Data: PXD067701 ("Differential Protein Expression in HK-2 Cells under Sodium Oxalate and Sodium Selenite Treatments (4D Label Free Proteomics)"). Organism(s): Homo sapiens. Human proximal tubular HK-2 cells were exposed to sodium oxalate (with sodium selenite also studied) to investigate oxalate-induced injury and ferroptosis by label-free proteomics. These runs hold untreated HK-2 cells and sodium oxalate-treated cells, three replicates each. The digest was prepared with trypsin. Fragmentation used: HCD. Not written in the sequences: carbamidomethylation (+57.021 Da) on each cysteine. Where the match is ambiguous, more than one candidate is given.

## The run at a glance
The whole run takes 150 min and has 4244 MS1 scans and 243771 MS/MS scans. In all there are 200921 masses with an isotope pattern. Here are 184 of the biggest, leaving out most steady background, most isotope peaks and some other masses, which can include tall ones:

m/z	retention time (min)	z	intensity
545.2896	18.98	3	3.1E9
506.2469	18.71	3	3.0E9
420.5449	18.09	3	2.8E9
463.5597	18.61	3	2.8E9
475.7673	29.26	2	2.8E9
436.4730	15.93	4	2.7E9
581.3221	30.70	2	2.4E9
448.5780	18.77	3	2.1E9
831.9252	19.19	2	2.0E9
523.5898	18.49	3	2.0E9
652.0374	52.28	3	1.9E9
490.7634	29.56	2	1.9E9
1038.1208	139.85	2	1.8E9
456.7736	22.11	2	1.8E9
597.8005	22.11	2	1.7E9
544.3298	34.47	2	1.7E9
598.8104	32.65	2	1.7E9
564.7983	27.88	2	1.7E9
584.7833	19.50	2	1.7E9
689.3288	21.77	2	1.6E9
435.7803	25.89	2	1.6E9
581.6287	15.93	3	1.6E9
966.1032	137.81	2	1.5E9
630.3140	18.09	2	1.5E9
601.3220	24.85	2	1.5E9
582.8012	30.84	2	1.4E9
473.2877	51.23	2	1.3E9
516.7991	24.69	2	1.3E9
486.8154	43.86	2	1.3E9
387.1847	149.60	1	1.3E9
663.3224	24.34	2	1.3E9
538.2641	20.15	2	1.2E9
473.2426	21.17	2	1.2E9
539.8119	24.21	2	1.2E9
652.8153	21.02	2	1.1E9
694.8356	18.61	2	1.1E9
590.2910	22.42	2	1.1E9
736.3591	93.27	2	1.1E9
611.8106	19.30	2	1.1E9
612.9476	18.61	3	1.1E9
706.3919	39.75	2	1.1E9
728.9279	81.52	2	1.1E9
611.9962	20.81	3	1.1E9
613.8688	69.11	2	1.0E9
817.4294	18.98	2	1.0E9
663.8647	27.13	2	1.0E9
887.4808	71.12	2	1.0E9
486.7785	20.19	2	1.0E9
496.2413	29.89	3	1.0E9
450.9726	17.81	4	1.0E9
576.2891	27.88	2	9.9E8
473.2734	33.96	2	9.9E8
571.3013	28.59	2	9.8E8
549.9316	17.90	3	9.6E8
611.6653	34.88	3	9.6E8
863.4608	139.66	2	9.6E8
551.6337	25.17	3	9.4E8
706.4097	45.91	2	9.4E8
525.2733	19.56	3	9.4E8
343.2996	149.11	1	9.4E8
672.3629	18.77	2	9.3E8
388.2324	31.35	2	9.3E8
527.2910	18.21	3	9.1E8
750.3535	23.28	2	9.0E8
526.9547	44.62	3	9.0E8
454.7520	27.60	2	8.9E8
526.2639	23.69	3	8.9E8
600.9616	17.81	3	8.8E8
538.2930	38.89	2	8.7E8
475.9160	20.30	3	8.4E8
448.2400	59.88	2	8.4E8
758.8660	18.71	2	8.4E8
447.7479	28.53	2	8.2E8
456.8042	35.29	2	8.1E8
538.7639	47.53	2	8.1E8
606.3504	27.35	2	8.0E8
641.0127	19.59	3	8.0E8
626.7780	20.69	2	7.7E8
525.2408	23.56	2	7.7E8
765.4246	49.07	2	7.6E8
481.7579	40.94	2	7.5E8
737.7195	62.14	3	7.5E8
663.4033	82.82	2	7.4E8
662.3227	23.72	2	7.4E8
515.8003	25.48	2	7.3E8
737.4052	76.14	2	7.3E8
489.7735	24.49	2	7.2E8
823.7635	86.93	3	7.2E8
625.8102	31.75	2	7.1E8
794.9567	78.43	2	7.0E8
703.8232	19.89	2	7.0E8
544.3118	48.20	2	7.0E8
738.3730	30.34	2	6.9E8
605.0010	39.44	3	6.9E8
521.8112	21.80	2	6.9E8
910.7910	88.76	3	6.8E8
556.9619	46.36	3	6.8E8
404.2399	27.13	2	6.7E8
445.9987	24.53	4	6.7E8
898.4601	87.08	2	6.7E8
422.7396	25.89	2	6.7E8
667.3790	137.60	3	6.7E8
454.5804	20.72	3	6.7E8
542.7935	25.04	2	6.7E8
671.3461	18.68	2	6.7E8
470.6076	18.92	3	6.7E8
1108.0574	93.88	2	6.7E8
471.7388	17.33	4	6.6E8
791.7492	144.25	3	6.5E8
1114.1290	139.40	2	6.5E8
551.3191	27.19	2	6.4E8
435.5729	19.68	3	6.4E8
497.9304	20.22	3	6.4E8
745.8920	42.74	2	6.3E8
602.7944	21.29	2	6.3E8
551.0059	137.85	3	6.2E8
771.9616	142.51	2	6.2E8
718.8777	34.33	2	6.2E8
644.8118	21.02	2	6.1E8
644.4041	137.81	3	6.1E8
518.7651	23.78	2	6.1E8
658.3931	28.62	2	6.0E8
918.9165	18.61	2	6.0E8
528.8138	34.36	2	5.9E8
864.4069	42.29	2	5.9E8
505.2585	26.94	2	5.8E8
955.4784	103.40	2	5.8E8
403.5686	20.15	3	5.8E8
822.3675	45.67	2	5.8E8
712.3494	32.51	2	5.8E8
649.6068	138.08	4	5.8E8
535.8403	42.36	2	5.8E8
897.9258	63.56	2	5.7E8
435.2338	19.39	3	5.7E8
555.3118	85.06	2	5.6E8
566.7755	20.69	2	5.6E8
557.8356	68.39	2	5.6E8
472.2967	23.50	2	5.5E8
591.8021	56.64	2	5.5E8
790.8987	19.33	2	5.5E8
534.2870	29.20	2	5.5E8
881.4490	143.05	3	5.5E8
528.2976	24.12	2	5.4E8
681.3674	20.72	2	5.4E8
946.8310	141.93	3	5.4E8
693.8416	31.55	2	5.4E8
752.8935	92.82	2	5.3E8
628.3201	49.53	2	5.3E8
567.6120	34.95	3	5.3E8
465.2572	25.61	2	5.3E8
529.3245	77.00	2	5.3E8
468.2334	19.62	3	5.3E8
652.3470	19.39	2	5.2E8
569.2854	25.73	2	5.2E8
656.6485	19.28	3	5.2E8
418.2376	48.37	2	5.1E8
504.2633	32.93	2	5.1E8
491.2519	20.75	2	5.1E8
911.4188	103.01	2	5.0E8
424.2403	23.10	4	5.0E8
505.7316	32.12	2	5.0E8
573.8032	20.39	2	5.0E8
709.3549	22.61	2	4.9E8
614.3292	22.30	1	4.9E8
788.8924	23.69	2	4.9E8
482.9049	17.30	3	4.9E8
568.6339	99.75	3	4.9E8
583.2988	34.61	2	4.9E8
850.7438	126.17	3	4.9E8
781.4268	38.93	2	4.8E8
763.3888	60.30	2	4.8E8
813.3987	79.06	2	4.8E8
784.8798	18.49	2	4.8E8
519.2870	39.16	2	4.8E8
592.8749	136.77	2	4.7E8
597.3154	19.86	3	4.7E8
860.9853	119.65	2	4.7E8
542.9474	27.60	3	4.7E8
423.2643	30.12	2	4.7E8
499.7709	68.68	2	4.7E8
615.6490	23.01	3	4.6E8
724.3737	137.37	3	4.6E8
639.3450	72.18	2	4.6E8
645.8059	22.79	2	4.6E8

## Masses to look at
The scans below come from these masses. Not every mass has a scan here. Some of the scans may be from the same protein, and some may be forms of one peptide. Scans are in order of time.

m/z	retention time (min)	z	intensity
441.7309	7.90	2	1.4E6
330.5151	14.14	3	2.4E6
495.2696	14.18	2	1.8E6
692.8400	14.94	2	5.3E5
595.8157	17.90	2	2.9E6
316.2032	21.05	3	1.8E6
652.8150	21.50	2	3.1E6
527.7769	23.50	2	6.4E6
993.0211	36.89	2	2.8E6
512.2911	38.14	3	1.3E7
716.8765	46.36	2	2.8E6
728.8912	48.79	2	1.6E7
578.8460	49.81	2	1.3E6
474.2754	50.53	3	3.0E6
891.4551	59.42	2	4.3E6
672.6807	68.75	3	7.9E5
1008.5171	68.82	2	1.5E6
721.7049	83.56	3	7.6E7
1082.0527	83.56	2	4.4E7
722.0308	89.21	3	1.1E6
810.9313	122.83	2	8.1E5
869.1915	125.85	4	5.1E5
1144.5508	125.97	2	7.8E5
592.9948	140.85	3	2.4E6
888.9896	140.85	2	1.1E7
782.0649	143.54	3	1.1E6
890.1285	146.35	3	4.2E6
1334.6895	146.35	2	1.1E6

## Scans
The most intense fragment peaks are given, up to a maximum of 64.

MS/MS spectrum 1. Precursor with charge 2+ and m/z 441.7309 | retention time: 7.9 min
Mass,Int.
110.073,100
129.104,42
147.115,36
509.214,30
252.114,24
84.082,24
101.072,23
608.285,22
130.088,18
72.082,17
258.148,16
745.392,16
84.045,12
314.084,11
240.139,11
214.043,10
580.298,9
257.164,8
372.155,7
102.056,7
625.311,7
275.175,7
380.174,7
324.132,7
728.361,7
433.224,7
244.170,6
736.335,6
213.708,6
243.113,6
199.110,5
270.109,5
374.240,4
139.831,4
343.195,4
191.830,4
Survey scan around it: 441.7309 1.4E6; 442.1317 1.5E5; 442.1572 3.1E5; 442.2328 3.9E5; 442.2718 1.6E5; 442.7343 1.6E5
Possible peptides: {"HNQEVQK": 0.99}
What each peak is:
ion	m/z
H immonium	110.073
y1-H2O	129.104
y1	147.115
b4	509.214
b2	252.114
K-NH3 immonium	84.082
Q immonium	101.072
b5	608.285
y1-NH3	130.088
V immonium	72.082
y2-NH3	258.148
y6	745.392
E-H2O immonium	84.045
y2-H2O	257.164
internal NQE	372.155
E immonium	102.056
y2	275.175
b3	380.174
y6-NH3	728.361
prec-NH3++	433.224
b6	736.335
internal NQ	243.113
y3	374.240

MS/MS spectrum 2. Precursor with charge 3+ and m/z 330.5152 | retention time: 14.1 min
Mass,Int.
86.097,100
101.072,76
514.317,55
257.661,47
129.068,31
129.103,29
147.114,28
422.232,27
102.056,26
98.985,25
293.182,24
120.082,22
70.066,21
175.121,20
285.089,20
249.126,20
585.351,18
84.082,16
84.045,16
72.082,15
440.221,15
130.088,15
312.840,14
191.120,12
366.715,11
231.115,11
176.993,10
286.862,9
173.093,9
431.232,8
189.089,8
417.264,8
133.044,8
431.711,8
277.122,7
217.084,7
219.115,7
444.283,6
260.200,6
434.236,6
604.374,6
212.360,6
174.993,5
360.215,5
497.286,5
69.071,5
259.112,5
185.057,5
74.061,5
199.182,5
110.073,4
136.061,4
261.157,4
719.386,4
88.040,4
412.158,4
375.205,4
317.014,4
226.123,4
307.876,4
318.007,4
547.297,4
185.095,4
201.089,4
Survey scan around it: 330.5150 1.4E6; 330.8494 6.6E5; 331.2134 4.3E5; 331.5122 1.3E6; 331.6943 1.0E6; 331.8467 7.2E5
Possible peptides: {"GAEFAPNKR": 0.99}
What each peak is:
ion	m/z
a2	101.072
y4	514.317
y4++	257.661
b2	129.068
y7-H2O++	422.232
E immonium	102.056
y5++	293.182
F immonium	120.082
P immonium	70.066
y1	175.121
internal EF-CO	249.126
y5	585.351
K-NH3 immonium	84.082
E-H2O immonium	84.045
internal FA-CO	191.120
y6++	366.715
internal AE-CO	173.093
y7++	431.232
y3	417.264
internal EF	277.122
internal FA	219.115
y4-NH3	497.286
internal EF-H2O	259.112
internal AE	201.089

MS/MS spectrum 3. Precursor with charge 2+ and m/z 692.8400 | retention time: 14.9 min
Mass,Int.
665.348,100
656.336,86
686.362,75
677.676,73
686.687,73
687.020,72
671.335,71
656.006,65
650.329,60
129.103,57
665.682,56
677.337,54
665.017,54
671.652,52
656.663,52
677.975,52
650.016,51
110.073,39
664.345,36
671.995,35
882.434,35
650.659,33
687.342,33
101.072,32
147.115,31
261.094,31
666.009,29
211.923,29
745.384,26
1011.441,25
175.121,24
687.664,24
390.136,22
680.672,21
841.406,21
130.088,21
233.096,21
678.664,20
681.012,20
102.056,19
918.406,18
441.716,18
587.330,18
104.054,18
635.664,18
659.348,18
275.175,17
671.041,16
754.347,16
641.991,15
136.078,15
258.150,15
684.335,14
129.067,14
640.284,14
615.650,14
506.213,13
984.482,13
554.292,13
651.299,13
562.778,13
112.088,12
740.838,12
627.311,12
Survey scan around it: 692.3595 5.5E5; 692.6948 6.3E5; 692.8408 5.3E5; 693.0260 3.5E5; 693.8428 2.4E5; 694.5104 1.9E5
Against scan 1, this peptide measures about 502.22 Da heavier. The peaks in common include that scan's y1, y2 and y6.
Possible peptides: {"MEELHNQEVQK": 0.99}
What each peak is:
ion	m/z
y1-H2O	129.103
H immonium	110.073
y7	882.434
Q immonium	101.072
y1	147.115
b2	261.094
y6	745.384
b3	390.136
y1-NH3	130.088
a2	233.096
E immonium	102.056
y7++	441.716
M immonium	104.054
y2	275.175
b5	640.284
b8++	506.213
y9++	562.778
y10++	627.311

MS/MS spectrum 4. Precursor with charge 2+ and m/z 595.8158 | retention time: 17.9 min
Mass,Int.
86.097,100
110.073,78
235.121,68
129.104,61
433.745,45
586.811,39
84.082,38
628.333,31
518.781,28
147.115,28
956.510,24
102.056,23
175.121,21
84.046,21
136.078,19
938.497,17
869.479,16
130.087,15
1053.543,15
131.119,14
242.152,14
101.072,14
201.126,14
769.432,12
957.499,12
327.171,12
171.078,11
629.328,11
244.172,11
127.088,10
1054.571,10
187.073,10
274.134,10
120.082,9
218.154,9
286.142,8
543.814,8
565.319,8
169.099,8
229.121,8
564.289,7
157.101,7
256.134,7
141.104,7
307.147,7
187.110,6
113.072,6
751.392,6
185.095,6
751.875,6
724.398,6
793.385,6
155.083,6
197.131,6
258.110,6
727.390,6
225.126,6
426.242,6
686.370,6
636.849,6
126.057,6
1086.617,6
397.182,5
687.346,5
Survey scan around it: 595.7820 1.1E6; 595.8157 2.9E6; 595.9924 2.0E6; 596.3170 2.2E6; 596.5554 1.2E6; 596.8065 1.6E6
Possible peptides: {"HPSAAVPVCPR": 0.99}
What each peak is:
ion	m/z
H immonium	110.073
b2	235.121
prec-H2O++	586.811
y5	628.333
y10-NH3++	518.781
y9	956.510
y1	175.121
y9-H2O	938.497
y8	869.479
y10	1053.543
internal AAV	242.152
internal PSAA	327.171
internal PSA	256.134
y6	727.390
internal PSAAV	426.242

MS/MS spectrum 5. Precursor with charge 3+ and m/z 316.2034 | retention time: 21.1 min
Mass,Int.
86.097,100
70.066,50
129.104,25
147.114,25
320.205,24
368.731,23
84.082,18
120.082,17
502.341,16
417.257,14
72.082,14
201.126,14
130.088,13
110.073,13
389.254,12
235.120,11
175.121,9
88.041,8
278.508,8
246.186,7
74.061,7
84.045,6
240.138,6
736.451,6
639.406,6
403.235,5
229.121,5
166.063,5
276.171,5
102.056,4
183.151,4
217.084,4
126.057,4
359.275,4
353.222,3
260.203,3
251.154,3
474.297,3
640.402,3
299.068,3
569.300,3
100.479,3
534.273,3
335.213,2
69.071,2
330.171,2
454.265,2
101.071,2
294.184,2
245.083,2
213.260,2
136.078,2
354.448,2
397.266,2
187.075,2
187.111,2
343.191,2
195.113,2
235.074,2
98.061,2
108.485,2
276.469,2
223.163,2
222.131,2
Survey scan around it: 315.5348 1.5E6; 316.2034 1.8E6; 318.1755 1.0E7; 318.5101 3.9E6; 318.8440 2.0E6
Possible peptides: {"LPPHILTR": 0.99}
What each peak is:
ion	m/z
L/I immonium	86.097
P immonium	70.066
y5++	320.205
y6++	368.731
y4	502.341
y7++	417.257
H immonium	110.073
y3	389.254
internal PH	235.120
y1	175.121
y7+++	278.508
T immonium	74.061
y6	736.451
y5	639.406
y2	276.171
a2	183.151
internal HI	251.154
internal PP	195.113

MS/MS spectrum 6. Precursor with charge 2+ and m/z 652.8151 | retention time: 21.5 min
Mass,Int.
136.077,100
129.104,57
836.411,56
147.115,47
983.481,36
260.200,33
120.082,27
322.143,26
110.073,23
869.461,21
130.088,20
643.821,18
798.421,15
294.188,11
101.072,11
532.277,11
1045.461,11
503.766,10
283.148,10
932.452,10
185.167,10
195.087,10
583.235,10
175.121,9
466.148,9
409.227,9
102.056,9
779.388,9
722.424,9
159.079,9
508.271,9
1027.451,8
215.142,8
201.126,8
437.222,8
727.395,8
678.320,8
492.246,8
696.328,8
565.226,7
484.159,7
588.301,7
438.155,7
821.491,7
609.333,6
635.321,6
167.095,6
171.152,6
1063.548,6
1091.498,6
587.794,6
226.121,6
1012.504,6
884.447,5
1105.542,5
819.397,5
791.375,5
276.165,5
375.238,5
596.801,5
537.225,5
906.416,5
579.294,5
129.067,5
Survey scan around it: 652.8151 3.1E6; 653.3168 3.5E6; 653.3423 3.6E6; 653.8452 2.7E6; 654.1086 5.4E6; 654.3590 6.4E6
Possible peptides: unassigned

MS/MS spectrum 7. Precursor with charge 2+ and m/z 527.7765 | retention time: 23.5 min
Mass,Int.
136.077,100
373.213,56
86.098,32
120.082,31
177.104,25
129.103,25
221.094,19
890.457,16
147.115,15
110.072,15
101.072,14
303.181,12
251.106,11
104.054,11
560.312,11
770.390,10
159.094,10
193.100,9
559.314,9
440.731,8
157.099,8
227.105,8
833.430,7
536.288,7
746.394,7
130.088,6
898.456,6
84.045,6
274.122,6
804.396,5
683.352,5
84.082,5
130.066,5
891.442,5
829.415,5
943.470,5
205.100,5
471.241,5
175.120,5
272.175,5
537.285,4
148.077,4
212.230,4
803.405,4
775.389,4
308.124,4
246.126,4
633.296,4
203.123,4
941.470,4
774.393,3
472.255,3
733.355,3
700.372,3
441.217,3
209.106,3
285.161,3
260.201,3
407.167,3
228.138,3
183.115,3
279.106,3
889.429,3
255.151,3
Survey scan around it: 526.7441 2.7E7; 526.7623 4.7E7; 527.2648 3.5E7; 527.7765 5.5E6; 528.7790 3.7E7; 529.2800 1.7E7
Possible peptides: {"GVQSFYTPR": 0.99}
What each peak is:
ion	m/z
Y immonium	136.077
y3	373.213
F immonium	120.082
a2	129.103
Q immonium	101.072
y6	770.390
y7-H2O++	440.731
b2	157.099
y4	536.288
y7	898.456
Q-NH3 immonium	84.045
y5	683.352
y1	175.120
y2	272.175
y7-NH3++	441.217
b3	285.161
internal VQ	228.138
y2-NH3	255.151

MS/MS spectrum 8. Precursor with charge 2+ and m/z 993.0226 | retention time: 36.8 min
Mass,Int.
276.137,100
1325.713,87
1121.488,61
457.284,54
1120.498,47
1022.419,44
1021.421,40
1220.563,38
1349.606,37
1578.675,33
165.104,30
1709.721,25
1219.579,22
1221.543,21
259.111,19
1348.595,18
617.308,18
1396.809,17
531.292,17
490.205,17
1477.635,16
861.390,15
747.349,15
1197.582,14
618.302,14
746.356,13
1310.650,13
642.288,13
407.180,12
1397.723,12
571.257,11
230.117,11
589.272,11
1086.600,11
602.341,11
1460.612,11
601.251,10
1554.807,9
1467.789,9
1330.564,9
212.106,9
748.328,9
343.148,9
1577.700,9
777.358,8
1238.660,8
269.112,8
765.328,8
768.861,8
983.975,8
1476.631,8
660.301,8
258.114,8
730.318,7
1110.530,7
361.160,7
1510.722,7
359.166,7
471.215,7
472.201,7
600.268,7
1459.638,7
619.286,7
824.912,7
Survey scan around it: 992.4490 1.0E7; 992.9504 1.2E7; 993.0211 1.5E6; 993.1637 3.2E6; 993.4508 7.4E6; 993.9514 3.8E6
Possible peptides: {"SGASGASAAPAASAAAALAPSATR": 0.60}
What each peak is:
ion	m/z
y15	1325.713
y5	531.292
b9-H2O	642.288
b8-H2O	571.257
y12	1086.600
y18	1554.807
y17	1467.789
b9	660.301
b15-H2O	1110.530
Probably mixed in: FQMTQEVVCDECPNVK, 2+, precursor 992.45. Ions: b2 276.137, y5 617.308, y6 746.356, b6 765.328, y11 1348.595, y13 1577.700

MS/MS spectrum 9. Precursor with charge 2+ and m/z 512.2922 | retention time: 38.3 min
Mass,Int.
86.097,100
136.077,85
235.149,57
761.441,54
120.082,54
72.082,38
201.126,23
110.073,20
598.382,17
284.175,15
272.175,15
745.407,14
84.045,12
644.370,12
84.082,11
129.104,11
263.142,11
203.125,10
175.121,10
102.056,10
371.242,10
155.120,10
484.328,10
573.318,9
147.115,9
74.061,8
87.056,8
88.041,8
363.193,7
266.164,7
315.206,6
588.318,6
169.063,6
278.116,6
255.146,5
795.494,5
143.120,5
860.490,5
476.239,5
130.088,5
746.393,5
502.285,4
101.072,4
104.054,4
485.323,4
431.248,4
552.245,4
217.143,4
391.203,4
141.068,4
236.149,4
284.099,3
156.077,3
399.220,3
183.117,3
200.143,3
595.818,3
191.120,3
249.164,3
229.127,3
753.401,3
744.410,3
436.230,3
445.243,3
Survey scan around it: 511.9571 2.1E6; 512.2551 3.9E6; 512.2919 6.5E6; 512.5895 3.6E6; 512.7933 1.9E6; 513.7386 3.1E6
Possible peptides: {"YVYNLVPR": 0.99}
What each peak is:
ion	m/z
L/I immonium	86.097
Y immonium	136.077
a2	235.149
y6	761.441
V immonium	72.082
y5	598.382
y2	272.175
b2	263.142
y1	175.121
y3	371.242
y4	484.328
N immonium	87.056
internal YN	278.116
y2-NH3	255.146
internal YNL	391.203
y6-NH3	744.410

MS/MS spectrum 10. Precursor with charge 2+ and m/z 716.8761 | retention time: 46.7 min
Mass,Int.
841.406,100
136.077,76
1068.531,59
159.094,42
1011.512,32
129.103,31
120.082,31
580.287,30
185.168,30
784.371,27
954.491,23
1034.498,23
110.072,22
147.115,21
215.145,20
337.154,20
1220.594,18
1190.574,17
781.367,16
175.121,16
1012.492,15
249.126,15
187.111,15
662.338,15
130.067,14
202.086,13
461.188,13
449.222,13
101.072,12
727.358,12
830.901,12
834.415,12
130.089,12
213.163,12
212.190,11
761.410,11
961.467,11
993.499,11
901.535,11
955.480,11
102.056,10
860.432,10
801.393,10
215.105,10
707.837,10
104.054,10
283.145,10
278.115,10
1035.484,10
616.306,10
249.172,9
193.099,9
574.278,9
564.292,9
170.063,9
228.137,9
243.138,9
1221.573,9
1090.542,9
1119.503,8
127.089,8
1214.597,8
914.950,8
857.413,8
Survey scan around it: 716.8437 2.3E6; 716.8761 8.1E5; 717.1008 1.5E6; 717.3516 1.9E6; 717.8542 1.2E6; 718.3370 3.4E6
Possible peptides: {"VIWGTDVNVAACK": 0.90}
What each peak is:
ion	m/z
W immonium	159.094
y1-H2O	129.103
a2	185.168
y10	1034.498
y1	147.115
y11	1220.594
y6	662.338
y4	449.222
y1-NH3	130.089
b2	213.163
y7	761.410

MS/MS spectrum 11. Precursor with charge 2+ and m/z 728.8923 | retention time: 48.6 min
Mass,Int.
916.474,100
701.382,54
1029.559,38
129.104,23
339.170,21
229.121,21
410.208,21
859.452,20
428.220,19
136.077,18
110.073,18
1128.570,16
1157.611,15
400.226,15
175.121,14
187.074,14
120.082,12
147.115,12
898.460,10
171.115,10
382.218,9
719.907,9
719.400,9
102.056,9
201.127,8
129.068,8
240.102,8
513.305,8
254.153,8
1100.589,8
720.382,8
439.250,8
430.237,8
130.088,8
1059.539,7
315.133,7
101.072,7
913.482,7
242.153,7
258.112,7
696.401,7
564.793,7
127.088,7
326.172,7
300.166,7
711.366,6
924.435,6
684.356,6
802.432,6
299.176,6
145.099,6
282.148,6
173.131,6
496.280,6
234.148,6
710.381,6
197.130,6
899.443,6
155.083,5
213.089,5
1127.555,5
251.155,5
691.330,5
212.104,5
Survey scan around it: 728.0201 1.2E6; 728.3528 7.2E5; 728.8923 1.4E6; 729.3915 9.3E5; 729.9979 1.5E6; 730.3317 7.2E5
Possible peptides: {"EGIGAIGGTPPAFNR": 0.99}
What each peak is:
ion	m/z
y9	916.474
y6	701.382
y10	1029.559
b4-H2O	339.170
b5-H2O	410.208
y8	859.452
b5	428.220
y12	1157.611
a5	400.226
y1	175.121
b2	187.074
F immonium	120.082
y9-H2O	898.460
internal GI	171.115
a1	102.056
internal GA	129.068
y11	1100.589
prec-NH3++	720.382
internal GA-CO	101.072
internal IGA	242.153
y6-NH3	684.356
y7	802.432
internal GIGA	299.176
b3-H2O	282.148
y9-NH3	899.443

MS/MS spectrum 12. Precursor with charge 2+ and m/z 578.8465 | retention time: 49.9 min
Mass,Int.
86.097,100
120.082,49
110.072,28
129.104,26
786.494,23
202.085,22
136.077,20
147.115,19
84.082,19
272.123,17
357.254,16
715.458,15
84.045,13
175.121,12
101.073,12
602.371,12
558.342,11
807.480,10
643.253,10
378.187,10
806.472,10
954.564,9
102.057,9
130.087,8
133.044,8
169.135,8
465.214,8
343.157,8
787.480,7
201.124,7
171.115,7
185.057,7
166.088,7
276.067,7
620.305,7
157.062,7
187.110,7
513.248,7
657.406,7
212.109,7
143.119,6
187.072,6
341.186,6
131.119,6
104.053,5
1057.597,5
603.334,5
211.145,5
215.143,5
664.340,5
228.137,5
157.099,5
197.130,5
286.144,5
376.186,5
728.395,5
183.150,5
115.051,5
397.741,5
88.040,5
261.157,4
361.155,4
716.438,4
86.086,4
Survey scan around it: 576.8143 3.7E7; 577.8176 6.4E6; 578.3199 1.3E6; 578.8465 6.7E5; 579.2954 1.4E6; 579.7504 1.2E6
Possible peptides: {"VGDVALSQIVR": 0.95}
What each peak is:
ion	m/z
L/I immonium	86.097
a2	129.104
y7	786.494
b3	272.123
y6	715.458
Q-NH3 immonium	84.045
y1	175.121
Q immonium	101.073
y5	602.371
b2	157.099
internal DVA	286.144
D immonium	88.040

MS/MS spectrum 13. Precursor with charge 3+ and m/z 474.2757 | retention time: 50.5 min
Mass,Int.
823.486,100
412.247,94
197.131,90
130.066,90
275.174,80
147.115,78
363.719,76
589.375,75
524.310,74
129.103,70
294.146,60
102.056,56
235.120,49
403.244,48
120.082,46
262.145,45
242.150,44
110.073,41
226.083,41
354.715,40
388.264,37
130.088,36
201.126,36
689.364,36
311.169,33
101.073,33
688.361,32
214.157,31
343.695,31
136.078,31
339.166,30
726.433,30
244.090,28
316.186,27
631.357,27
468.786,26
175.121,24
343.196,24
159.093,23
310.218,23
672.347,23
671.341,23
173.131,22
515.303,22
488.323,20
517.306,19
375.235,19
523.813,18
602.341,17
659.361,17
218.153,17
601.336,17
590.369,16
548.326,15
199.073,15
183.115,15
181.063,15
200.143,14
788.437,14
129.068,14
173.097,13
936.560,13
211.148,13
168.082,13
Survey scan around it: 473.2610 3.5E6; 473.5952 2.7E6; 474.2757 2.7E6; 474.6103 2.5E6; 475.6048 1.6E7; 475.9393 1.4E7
Possible peptides: {"ENIQLPHTLLSR": 0.99}
What each peak is:
ion	m/z
y7	823.486
y7++	412.247
y6++	363.719
y5	589.375
y9-NH3++	524.310
a1	102.056
y7-H2O++	403.244
H immonium	110.073
b2-H2O	226.083
y6-H2O++	354.715
Q immonium	101.073
b3-H2O	339.166
y6	726.433
b2	244.090
y8++	468.786
y1	175.121
y4	488.323
y3	375.235
y9-H2O++	523.813
y8	936.560

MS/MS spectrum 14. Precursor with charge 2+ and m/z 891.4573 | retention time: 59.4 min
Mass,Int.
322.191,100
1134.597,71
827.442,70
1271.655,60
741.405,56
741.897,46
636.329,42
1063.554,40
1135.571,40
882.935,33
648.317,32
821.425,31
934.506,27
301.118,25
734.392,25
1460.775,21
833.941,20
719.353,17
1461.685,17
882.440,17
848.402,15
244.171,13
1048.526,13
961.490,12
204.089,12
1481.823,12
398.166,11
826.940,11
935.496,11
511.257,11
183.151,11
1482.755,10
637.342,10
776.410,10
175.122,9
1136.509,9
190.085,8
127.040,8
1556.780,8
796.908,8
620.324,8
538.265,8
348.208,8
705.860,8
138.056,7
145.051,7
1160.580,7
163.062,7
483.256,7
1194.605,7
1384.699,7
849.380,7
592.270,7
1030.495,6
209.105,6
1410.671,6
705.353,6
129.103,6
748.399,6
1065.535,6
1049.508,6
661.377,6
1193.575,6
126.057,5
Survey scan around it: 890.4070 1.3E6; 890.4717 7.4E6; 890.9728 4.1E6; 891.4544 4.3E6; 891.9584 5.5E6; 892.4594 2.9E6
Possible peptides: {"KFN[-17.0265]SLPQYSPVTFDR": 0.25, "KFNSLPQ[-17.0265]YSPVTFDR": 0.10}
The peaks do not settle the modification site.
What each peak is under the best match:
ion	m/z
prec-NH3++	882.935
y7	821.425
y6	734.392
prec-H2O++	882.440
b9	1048.526
b8	961.490
y5	637.342
y1	175.122
y4	538.265
y12++ 13C	705.860
b9-H2O	1030.495
y12++	705.353

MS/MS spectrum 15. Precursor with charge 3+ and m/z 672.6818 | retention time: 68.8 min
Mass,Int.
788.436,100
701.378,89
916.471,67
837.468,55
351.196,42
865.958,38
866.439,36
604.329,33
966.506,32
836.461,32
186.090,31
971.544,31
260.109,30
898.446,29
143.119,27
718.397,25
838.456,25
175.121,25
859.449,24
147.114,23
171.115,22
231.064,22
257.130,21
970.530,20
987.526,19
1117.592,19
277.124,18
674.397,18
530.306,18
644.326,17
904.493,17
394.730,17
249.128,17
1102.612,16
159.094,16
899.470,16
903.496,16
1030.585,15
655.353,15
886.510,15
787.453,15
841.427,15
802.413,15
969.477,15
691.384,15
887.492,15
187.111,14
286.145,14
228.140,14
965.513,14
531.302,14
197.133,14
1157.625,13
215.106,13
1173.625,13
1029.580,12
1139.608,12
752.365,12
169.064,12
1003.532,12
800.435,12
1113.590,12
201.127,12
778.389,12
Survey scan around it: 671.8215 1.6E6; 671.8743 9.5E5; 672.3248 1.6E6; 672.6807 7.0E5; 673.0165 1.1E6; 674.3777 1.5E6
Compared with scan 11, this peptide measures about 559.25 Da heavier. Shared peaks include that scan's y1, y6, y8, y9, y10 and y12.
Possible peptides: {"GQAATMEGIGAIGGTPPAFNR": 0.90}
What each peak is:
ion	m/z
y6	701.378
y9	916.471
y6++	351.196
y5	604.329
b2	186.090
y1	175.121
y8	859.449
b3	257.130
y10 13C	1030.585
y14-H2O++	655.353
y8-H2O	841.427
b11-H2O	969.477
internal GIG	228.140
y12	1157.625
y10	1029.580
y12-H2O	1139.608
b2-NH3	169.064

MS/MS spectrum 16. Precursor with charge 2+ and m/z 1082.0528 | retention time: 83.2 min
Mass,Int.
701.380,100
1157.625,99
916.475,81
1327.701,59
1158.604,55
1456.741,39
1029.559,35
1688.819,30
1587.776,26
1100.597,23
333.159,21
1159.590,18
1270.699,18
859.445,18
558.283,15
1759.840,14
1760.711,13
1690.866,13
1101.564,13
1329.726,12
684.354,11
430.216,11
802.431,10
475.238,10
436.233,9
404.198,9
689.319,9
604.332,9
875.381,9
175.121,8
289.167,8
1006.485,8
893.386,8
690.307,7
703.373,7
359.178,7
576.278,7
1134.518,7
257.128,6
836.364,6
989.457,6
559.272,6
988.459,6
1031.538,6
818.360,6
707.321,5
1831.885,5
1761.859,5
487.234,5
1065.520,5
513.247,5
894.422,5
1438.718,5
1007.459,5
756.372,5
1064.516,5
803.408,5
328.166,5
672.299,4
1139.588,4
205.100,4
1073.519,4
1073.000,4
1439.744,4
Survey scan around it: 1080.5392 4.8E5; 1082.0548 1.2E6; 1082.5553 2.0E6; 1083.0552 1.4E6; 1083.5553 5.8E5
Compared with scan 15, this peptide measures about 147.07 Da heavier. Recurring here: scan 15's y1, y5, y6, y8, y9, y10 and y12. Moved by the same mass: scan 15's b2 to 333.159 (b3 here), b3 to 404.198 (b4 here).
Possible peptides: {"FGQAATMEGIGAIGGTPPAFNR": 0.99}
What each peak is:
ion	m/z
y6	701.380
y12	1157.625
y9	916.475
y14	1327.701
y15	1456.741
y10	1029.559
y17	1688.819
y16	1587.776
y11	1100.597
b3	333.159
y13	1270.699
y8	859.445
b6-H2O	558.283
y6-NH3	684.354
internal PAFN	430.216
y7	802.431
b5	475.238
y3	436.233
b4	404.198
b7-H2O	689.319
y5	604.332
b9-H2O	875.381
y1	175.121
y2	289.167
b10	1006.485
b9	893.386
b7-NH3	690.307
b6	576.278
b12	1134.518
internal GQA	257.128
b8	836.364
b10-NH3	989.457
b10-H2O	988.459
b8-H2O	818.360
b7	707.321
y15-H2O	1438.718
internal GQAA	328.166
y12-H2O	1139.588
b2	205.100
prec-NH3++	1073.519
y15-NH3	1439.744

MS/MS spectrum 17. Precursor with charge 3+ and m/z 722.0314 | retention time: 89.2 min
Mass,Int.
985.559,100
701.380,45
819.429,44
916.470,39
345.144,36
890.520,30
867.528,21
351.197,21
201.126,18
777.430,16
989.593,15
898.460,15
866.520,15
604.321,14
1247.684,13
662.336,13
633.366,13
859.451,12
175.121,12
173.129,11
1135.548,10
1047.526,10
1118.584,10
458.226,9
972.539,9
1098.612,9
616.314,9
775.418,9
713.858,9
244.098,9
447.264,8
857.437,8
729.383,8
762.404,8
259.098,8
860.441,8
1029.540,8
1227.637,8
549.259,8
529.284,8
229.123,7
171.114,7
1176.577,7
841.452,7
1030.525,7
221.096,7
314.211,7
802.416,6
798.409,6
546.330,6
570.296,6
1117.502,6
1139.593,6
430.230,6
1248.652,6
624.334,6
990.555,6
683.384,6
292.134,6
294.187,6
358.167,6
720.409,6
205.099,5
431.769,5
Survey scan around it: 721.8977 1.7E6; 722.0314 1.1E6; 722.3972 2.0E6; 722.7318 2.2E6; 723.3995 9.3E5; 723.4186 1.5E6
Against scan 16, this peptide measures about 0.98 Da heavier. Recurring here: scan 16's b2, y1, y5, y6, y7, y8, y9 and y10.
Possible peptides: {"FGQ[+0.9840]AATMEGIGAIGGTPPAFNR": 0.70}
What each peak is:
ion	m/z
y6	701.380
y9	916.470
y6++	351.197
y9-H2O	898.460
y5	604.321
y8	859.451
y1	175.121
y10	1029.540
y8-H2O	841.452
y7	802.416
y12-H2O++	570.296
b12-H2O	1117.502
y12-H2O	1139.593
y8++	430.230
b2	205.099

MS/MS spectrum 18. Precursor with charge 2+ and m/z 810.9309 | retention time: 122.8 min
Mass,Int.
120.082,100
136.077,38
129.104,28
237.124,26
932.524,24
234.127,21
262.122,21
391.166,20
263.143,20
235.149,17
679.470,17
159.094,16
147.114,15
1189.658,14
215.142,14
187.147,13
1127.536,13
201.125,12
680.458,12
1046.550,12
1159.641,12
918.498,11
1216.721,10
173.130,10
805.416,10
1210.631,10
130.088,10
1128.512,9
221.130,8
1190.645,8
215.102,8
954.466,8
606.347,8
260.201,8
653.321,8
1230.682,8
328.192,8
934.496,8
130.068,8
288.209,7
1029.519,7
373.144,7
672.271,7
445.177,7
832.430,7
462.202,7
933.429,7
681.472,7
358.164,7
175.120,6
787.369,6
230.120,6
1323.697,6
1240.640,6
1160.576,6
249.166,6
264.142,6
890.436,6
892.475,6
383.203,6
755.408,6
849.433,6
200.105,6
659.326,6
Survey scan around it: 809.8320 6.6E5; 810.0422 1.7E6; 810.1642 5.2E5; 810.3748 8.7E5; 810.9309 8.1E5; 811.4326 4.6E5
Possible peptides: {"NFEALQIDDIMAIK": 0.99}
What each peak is:
ion	m/z
F immonium	120.082
y1-H2O	129.104
a2	234.127
b2	262.122
b3	391.166
y1	147.114
y9	1046.550
y10	1159.641
y8	918.498
y7	805.416
y1-NH3	130.088
y2	260.201
y11	1230.682
y9-NH3	1029.519
b3-H2O	373.144
b4-NH3	445.177
b4	462.202

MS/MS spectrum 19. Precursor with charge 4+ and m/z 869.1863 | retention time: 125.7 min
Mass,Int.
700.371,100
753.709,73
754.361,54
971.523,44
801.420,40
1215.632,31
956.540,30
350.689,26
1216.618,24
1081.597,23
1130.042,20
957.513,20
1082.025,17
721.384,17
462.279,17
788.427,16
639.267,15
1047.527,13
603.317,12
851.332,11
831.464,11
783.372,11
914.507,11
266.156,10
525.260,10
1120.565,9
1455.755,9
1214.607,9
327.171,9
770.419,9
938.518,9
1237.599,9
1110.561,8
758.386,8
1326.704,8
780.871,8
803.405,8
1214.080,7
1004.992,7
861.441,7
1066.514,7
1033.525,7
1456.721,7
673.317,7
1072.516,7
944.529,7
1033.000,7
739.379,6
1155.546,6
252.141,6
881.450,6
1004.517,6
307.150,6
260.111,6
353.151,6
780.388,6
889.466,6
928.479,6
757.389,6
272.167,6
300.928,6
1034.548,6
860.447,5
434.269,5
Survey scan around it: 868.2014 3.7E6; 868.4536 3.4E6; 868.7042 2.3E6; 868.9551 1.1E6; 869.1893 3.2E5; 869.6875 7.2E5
Possible peptides: {"GAMPPAPVPAGTPAPPGPATMMPDGTLGLTPPTTER with a sodium ion in place of a proton (+21.982 Da); the site is not settled": 0.40}
What each peak is:
ion	m/z
y6	700.371
y9	971.523
y7	801.420
b14	1215.632
y6++	350.689
y22++	1130.042
b8	721.384
internal PPAPV	462.279
b12	1047.527
y5	603.317
y8	914.507
b6	525.260
internal PAGT	327.171
y24++	1214.080
y21-H2O++	1072.516
y20++	1033.000
b3	260.111
b10	889.466
b11-H2O	928.479

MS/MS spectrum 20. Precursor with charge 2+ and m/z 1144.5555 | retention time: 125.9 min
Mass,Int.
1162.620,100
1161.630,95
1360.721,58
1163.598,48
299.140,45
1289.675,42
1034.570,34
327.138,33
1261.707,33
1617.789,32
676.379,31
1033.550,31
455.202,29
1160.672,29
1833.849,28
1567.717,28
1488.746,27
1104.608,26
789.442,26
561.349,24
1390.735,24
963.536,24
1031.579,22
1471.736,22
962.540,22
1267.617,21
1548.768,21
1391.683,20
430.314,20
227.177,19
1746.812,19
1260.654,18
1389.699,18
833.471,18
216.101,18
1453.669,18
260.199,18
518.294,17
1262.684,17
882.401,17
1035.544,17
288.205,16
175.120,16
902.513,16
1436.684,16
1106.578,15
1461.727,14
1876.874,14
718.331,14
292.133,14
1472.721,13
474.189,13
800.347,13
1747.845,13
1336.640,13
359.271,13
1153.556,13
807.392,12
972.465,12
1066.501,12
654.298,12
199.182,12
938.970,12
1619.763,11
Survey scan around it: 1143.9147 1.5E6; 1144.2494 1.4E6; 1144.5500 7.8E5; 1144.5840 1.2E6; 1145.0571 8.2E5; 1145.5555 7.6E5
Possible peptides: {"YYQSEEQAEEELLDMAVLK": 0.99}
What each peak is:
ion	m/z
y12	1360.721
a2	299.140
y11	1289.675
b2	327.138
y14	1617.789
y6	676.379
b3	455.202
y16	1833.849
y13	1488.746
y7	789.442
y5	561.349
y9	1031.579
y13-NH3	1471.736
y15	1746.812
y2	260.199
internal QSEE	474.189
y3	359.271
y17-H2O++	972.465

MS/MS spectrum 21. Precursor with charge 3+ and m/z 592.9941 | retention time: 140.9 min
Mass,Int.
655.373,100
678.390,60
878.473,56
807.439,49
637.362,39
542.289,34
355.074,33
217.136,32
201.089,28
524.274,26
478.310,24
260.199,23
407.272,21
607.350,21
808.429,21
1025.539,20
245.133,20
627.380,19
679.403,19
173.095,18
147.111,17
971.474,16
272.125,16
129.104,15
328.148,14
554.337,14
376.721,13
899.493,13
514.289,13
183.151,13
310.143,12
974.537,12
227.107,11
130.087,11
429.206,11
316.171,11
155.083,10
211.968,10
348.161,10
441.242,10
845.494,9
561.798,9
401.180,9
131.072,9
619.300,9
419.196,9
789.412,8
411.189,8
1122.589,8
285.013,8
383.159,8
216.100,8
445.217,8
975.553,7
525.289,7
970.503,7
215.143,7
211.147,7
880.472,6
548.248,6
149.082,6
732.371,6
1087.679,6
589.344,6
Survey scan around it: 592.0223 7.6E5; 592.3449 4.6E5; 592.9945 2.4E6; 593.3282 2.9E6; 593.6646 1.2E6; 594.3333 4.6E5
Possible peptides: {"TPETLLPFAEAEAFLK": 0.99}
What each peak is:
ion	m/z
b6	655.373
y6	678.390
y8	878.473
y7	807.439
b6-H2O	637.362
b5	542.289
internal PF-CO	217.136
internal AE	201.089
b5-H2O	524.274
y4	478.310
y2	260.199
y3	407.272
y5	607.350
y9	1025.539
internal PF	245.133
a6	627.380
internal AE-CO	173.095
y1	147.111
internal AEA	272.125
y1-H2O	129.104
b3	328.148
b8	899.493
a5	514.289
internal LP-CO	183.151
b3-H2O	310.143
internal PE	227.107
y1-NH3	130.087
b4	429.206
internal PFA	316.171
internal FAE	348.161
internal PETL	441.242
y10++	561.798
internal FAEA	419.196
y7-H2O	789.412
b4-H2O	411.189
y10	1122.589
internal TL	215.143
internal LP	211.147
y5-H2O	589.344

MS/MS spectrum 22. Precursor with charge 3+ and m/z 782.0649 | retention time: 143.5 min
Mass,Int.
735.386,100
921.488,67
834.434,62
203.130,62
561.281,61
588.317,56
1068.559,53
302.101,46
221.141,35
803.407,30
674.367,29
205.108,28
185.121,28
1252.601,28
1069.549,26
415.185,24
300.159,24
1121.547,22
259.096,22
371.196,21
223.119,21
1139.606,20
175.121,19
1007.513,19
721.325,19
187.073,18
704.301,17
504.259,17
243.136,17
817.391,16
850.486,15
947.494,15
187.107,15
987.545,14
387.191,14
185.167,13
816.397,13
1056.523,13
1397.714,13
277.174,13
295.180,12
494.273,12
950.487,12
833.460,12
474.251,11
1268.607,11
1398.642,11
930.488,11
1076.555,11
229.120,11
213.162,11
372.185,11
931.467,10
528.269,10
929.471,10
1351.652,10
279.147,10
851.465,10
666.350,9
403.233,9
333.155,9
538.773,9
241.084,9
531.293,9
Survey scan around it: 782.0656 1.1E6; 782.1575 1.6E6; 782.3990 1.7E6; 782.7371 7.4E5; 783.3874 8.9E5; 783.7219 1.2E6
Possible peptides: {"QYVSNELLEEAFSVFGQVER": 0.99}
What each peak is:
ion	m/z
y6	735.386
y8	921.488
y5	588.317
y9	1068.559
internal EE	259.096
y10	1139.606
y1	175.121
b6	721.325
b6-NH3	704.301
internal EL	243.136
b7-NH3	817.391
b8	947.494
b7-H2O	816.397
internal VE	229.120
y3	403.233
internal EE-H2O	241.084
y4	531.293

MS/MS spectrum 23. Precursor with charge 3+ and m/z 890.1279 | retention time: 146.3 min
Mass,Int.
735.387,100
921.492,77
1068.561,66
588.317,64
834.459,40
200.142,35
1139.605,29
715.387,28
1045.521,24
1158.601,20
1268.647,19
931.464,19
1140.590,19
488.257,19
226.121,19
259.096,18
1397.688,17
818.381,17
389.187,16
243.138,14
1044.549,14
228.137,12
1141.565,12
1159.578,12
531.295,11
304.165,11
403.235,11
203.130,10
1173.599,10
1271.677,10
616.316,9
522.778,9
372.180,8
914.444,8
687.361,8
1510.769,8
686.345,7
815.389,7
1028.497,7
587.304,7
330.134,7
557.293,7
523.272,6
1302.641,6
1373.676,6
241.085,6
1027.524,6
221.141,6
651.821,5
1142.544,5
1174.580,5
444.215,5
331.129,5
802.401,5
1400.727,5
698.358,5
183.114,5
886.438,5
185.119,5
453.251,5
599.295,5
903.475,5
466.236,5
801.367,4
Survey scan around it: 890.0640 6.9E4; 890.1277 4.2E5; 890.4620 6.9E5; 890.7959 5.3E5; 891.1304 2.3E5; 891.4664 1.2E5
Compared with scan 22, this peptide measures about 324.19 Da heavier. Recurring here: that scan's y3, y4, y5, y6, y8, y9 and y10. Shifted by that mass: that scan's b8 to 1271.677 (b11 here).
Possible peptides: {"NLPQYVSNELLEEAFSVFGQVER": 0.98}
What each peak is:
ion	m/z
y6	735.387
y8	921.492
y9	1068.561
y5	588.317
y7	834.459
a2	200.142
y10	1139.605
b6	715.387
b10	1158.601
y11	1268.647
b10-H2O	1140.590
internal PQYV	488.257
internal PQ	226.121
internal EE	259.096
y12	1397.688
internal PQY	389.187
internal EL	243.138
b2	228.137
b10-NH3	1141.565
y4	531.295
y2	304.165
y3	403.235
b11	1271.677
b5	616.316
internal LEE	372.180
y13	1510.769
internal EEA	330.134
internal EE-H2O	241.085
internal SNEL	444.215
internal SNE	331.129
b12	1400.727
b6-NH3	698.358
b4	453.251
b5-NH3	599.295
y8-H2O	903.475

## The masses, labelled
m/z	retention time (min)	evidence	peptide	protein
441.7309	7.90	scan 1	HNQEVQK	NONO
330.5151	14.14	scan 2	GAEFAPNKR	NONO
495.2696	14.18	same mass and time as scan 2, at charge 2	GAEFAPNKR	NONO
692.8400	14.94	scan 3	MEELHNQEVQK	NONO
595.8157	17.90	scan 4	HPSAAVPVCPR	MAP7D1
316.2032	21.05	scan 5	LPPHILTR	ASCC3
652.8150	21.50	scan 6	unassigned	-
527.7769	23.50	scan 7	GVQSFYTPR	CENPV
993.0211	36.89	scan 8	SGASGASAAPAASAAAALAPSATR (uncertain)	CENPV, if the peptide is right
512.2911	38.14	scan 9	YVYNLVPR	MCM4
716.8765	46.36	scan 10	VIWGTDVNVAACK	MCM4
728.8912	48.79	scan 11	EGIGAIGGTPPAFNR	NONO
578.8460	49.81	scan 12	VGDVALSQIVR	ASCC3
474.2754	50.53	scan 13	ENIQLPHTLLSR	MCM4
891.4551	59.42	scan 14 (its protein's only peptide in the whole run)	KFN[-17.0265]SLPQYSPVTFDR (only a guess)	BBX, if the peptide is right (rests on one peptide)
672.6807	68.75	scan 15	GQAATMEGIGAIGGTPPAFNR	NONO
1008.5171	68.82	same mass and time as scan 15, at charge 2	GQAATMEGIGAIGGTPPAFNR	NONO
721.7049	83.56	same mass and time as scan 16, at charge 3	FGQAATMEGIGAIGGTPPAFNR	NONO
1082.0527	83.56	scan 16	FGQAATMEGIGAIGGTPPAFNR	NONO
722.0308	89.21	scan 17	FGQ[+0.9840]AATMEGIGAIGGTPPAFNR (uncertain)	NONO, if the peptide is right
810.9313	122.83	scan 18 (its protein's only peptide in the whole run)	NFEALQIDDIMAIK	BBX (rests on one peptide)
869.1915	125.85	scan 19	GAMPPAPVPAGTPAPPGPATMMPDGTLGLTPPTTER with a sodium ion in place of a proton (+21.982 Da); the site is not settled (only a guess)	NONO, if the peptide is right
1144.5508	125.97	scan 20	YYQSEEQAEEELLDMAVLK	MCM4
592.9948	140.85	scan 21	TPETLLPFAEAEAFLK	MAP7D1
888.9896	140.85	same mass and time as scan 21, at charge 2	TPETLLPFAEAEAFLK	MAP7D1
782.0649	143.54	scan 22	QYVSNELLEEAFSVFGQVER	NONO
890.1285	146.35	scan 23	NLPQYVSNELLEEAFSVFGQVER	NONO
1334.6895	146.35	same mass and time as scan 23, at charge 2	NLPQYVSNELLEEAFSVFGQVER	NONO

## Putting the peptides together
- Scans 1, 2, 3, 11, 15, 16, 22 and 23: 8 peptides of Non-POU domain-containing octamer-binding protein (NONO, Q15233). These scans cover residues 154-176, 326-336, 435-456 and 460-468 of its 471 residues. Scans 17 and 19 may belong here too.
- Scans 4 and 21: 2 peptides of MAP7 domain-containing protein 1 (MAP7D1, Q3KQU3). These scans cover residues 353-363 and 813-828 of its 841 residues.
- Scans 5 and 12: 2 peptides of Activating signal cointegrator 1 complex subunit 3 (ASCC3, Q8N3C0). These scans cover residues 596-606 and 1133-1140 of its 2202 residues.
- Scans 9, 10, 13 and 20: 4 peptides of DNA replication licensing factor MCM4 (MCM4, P33991). These scans cover residues 151-163, 522-529, 632-643 and 670-688 of its 863 residues.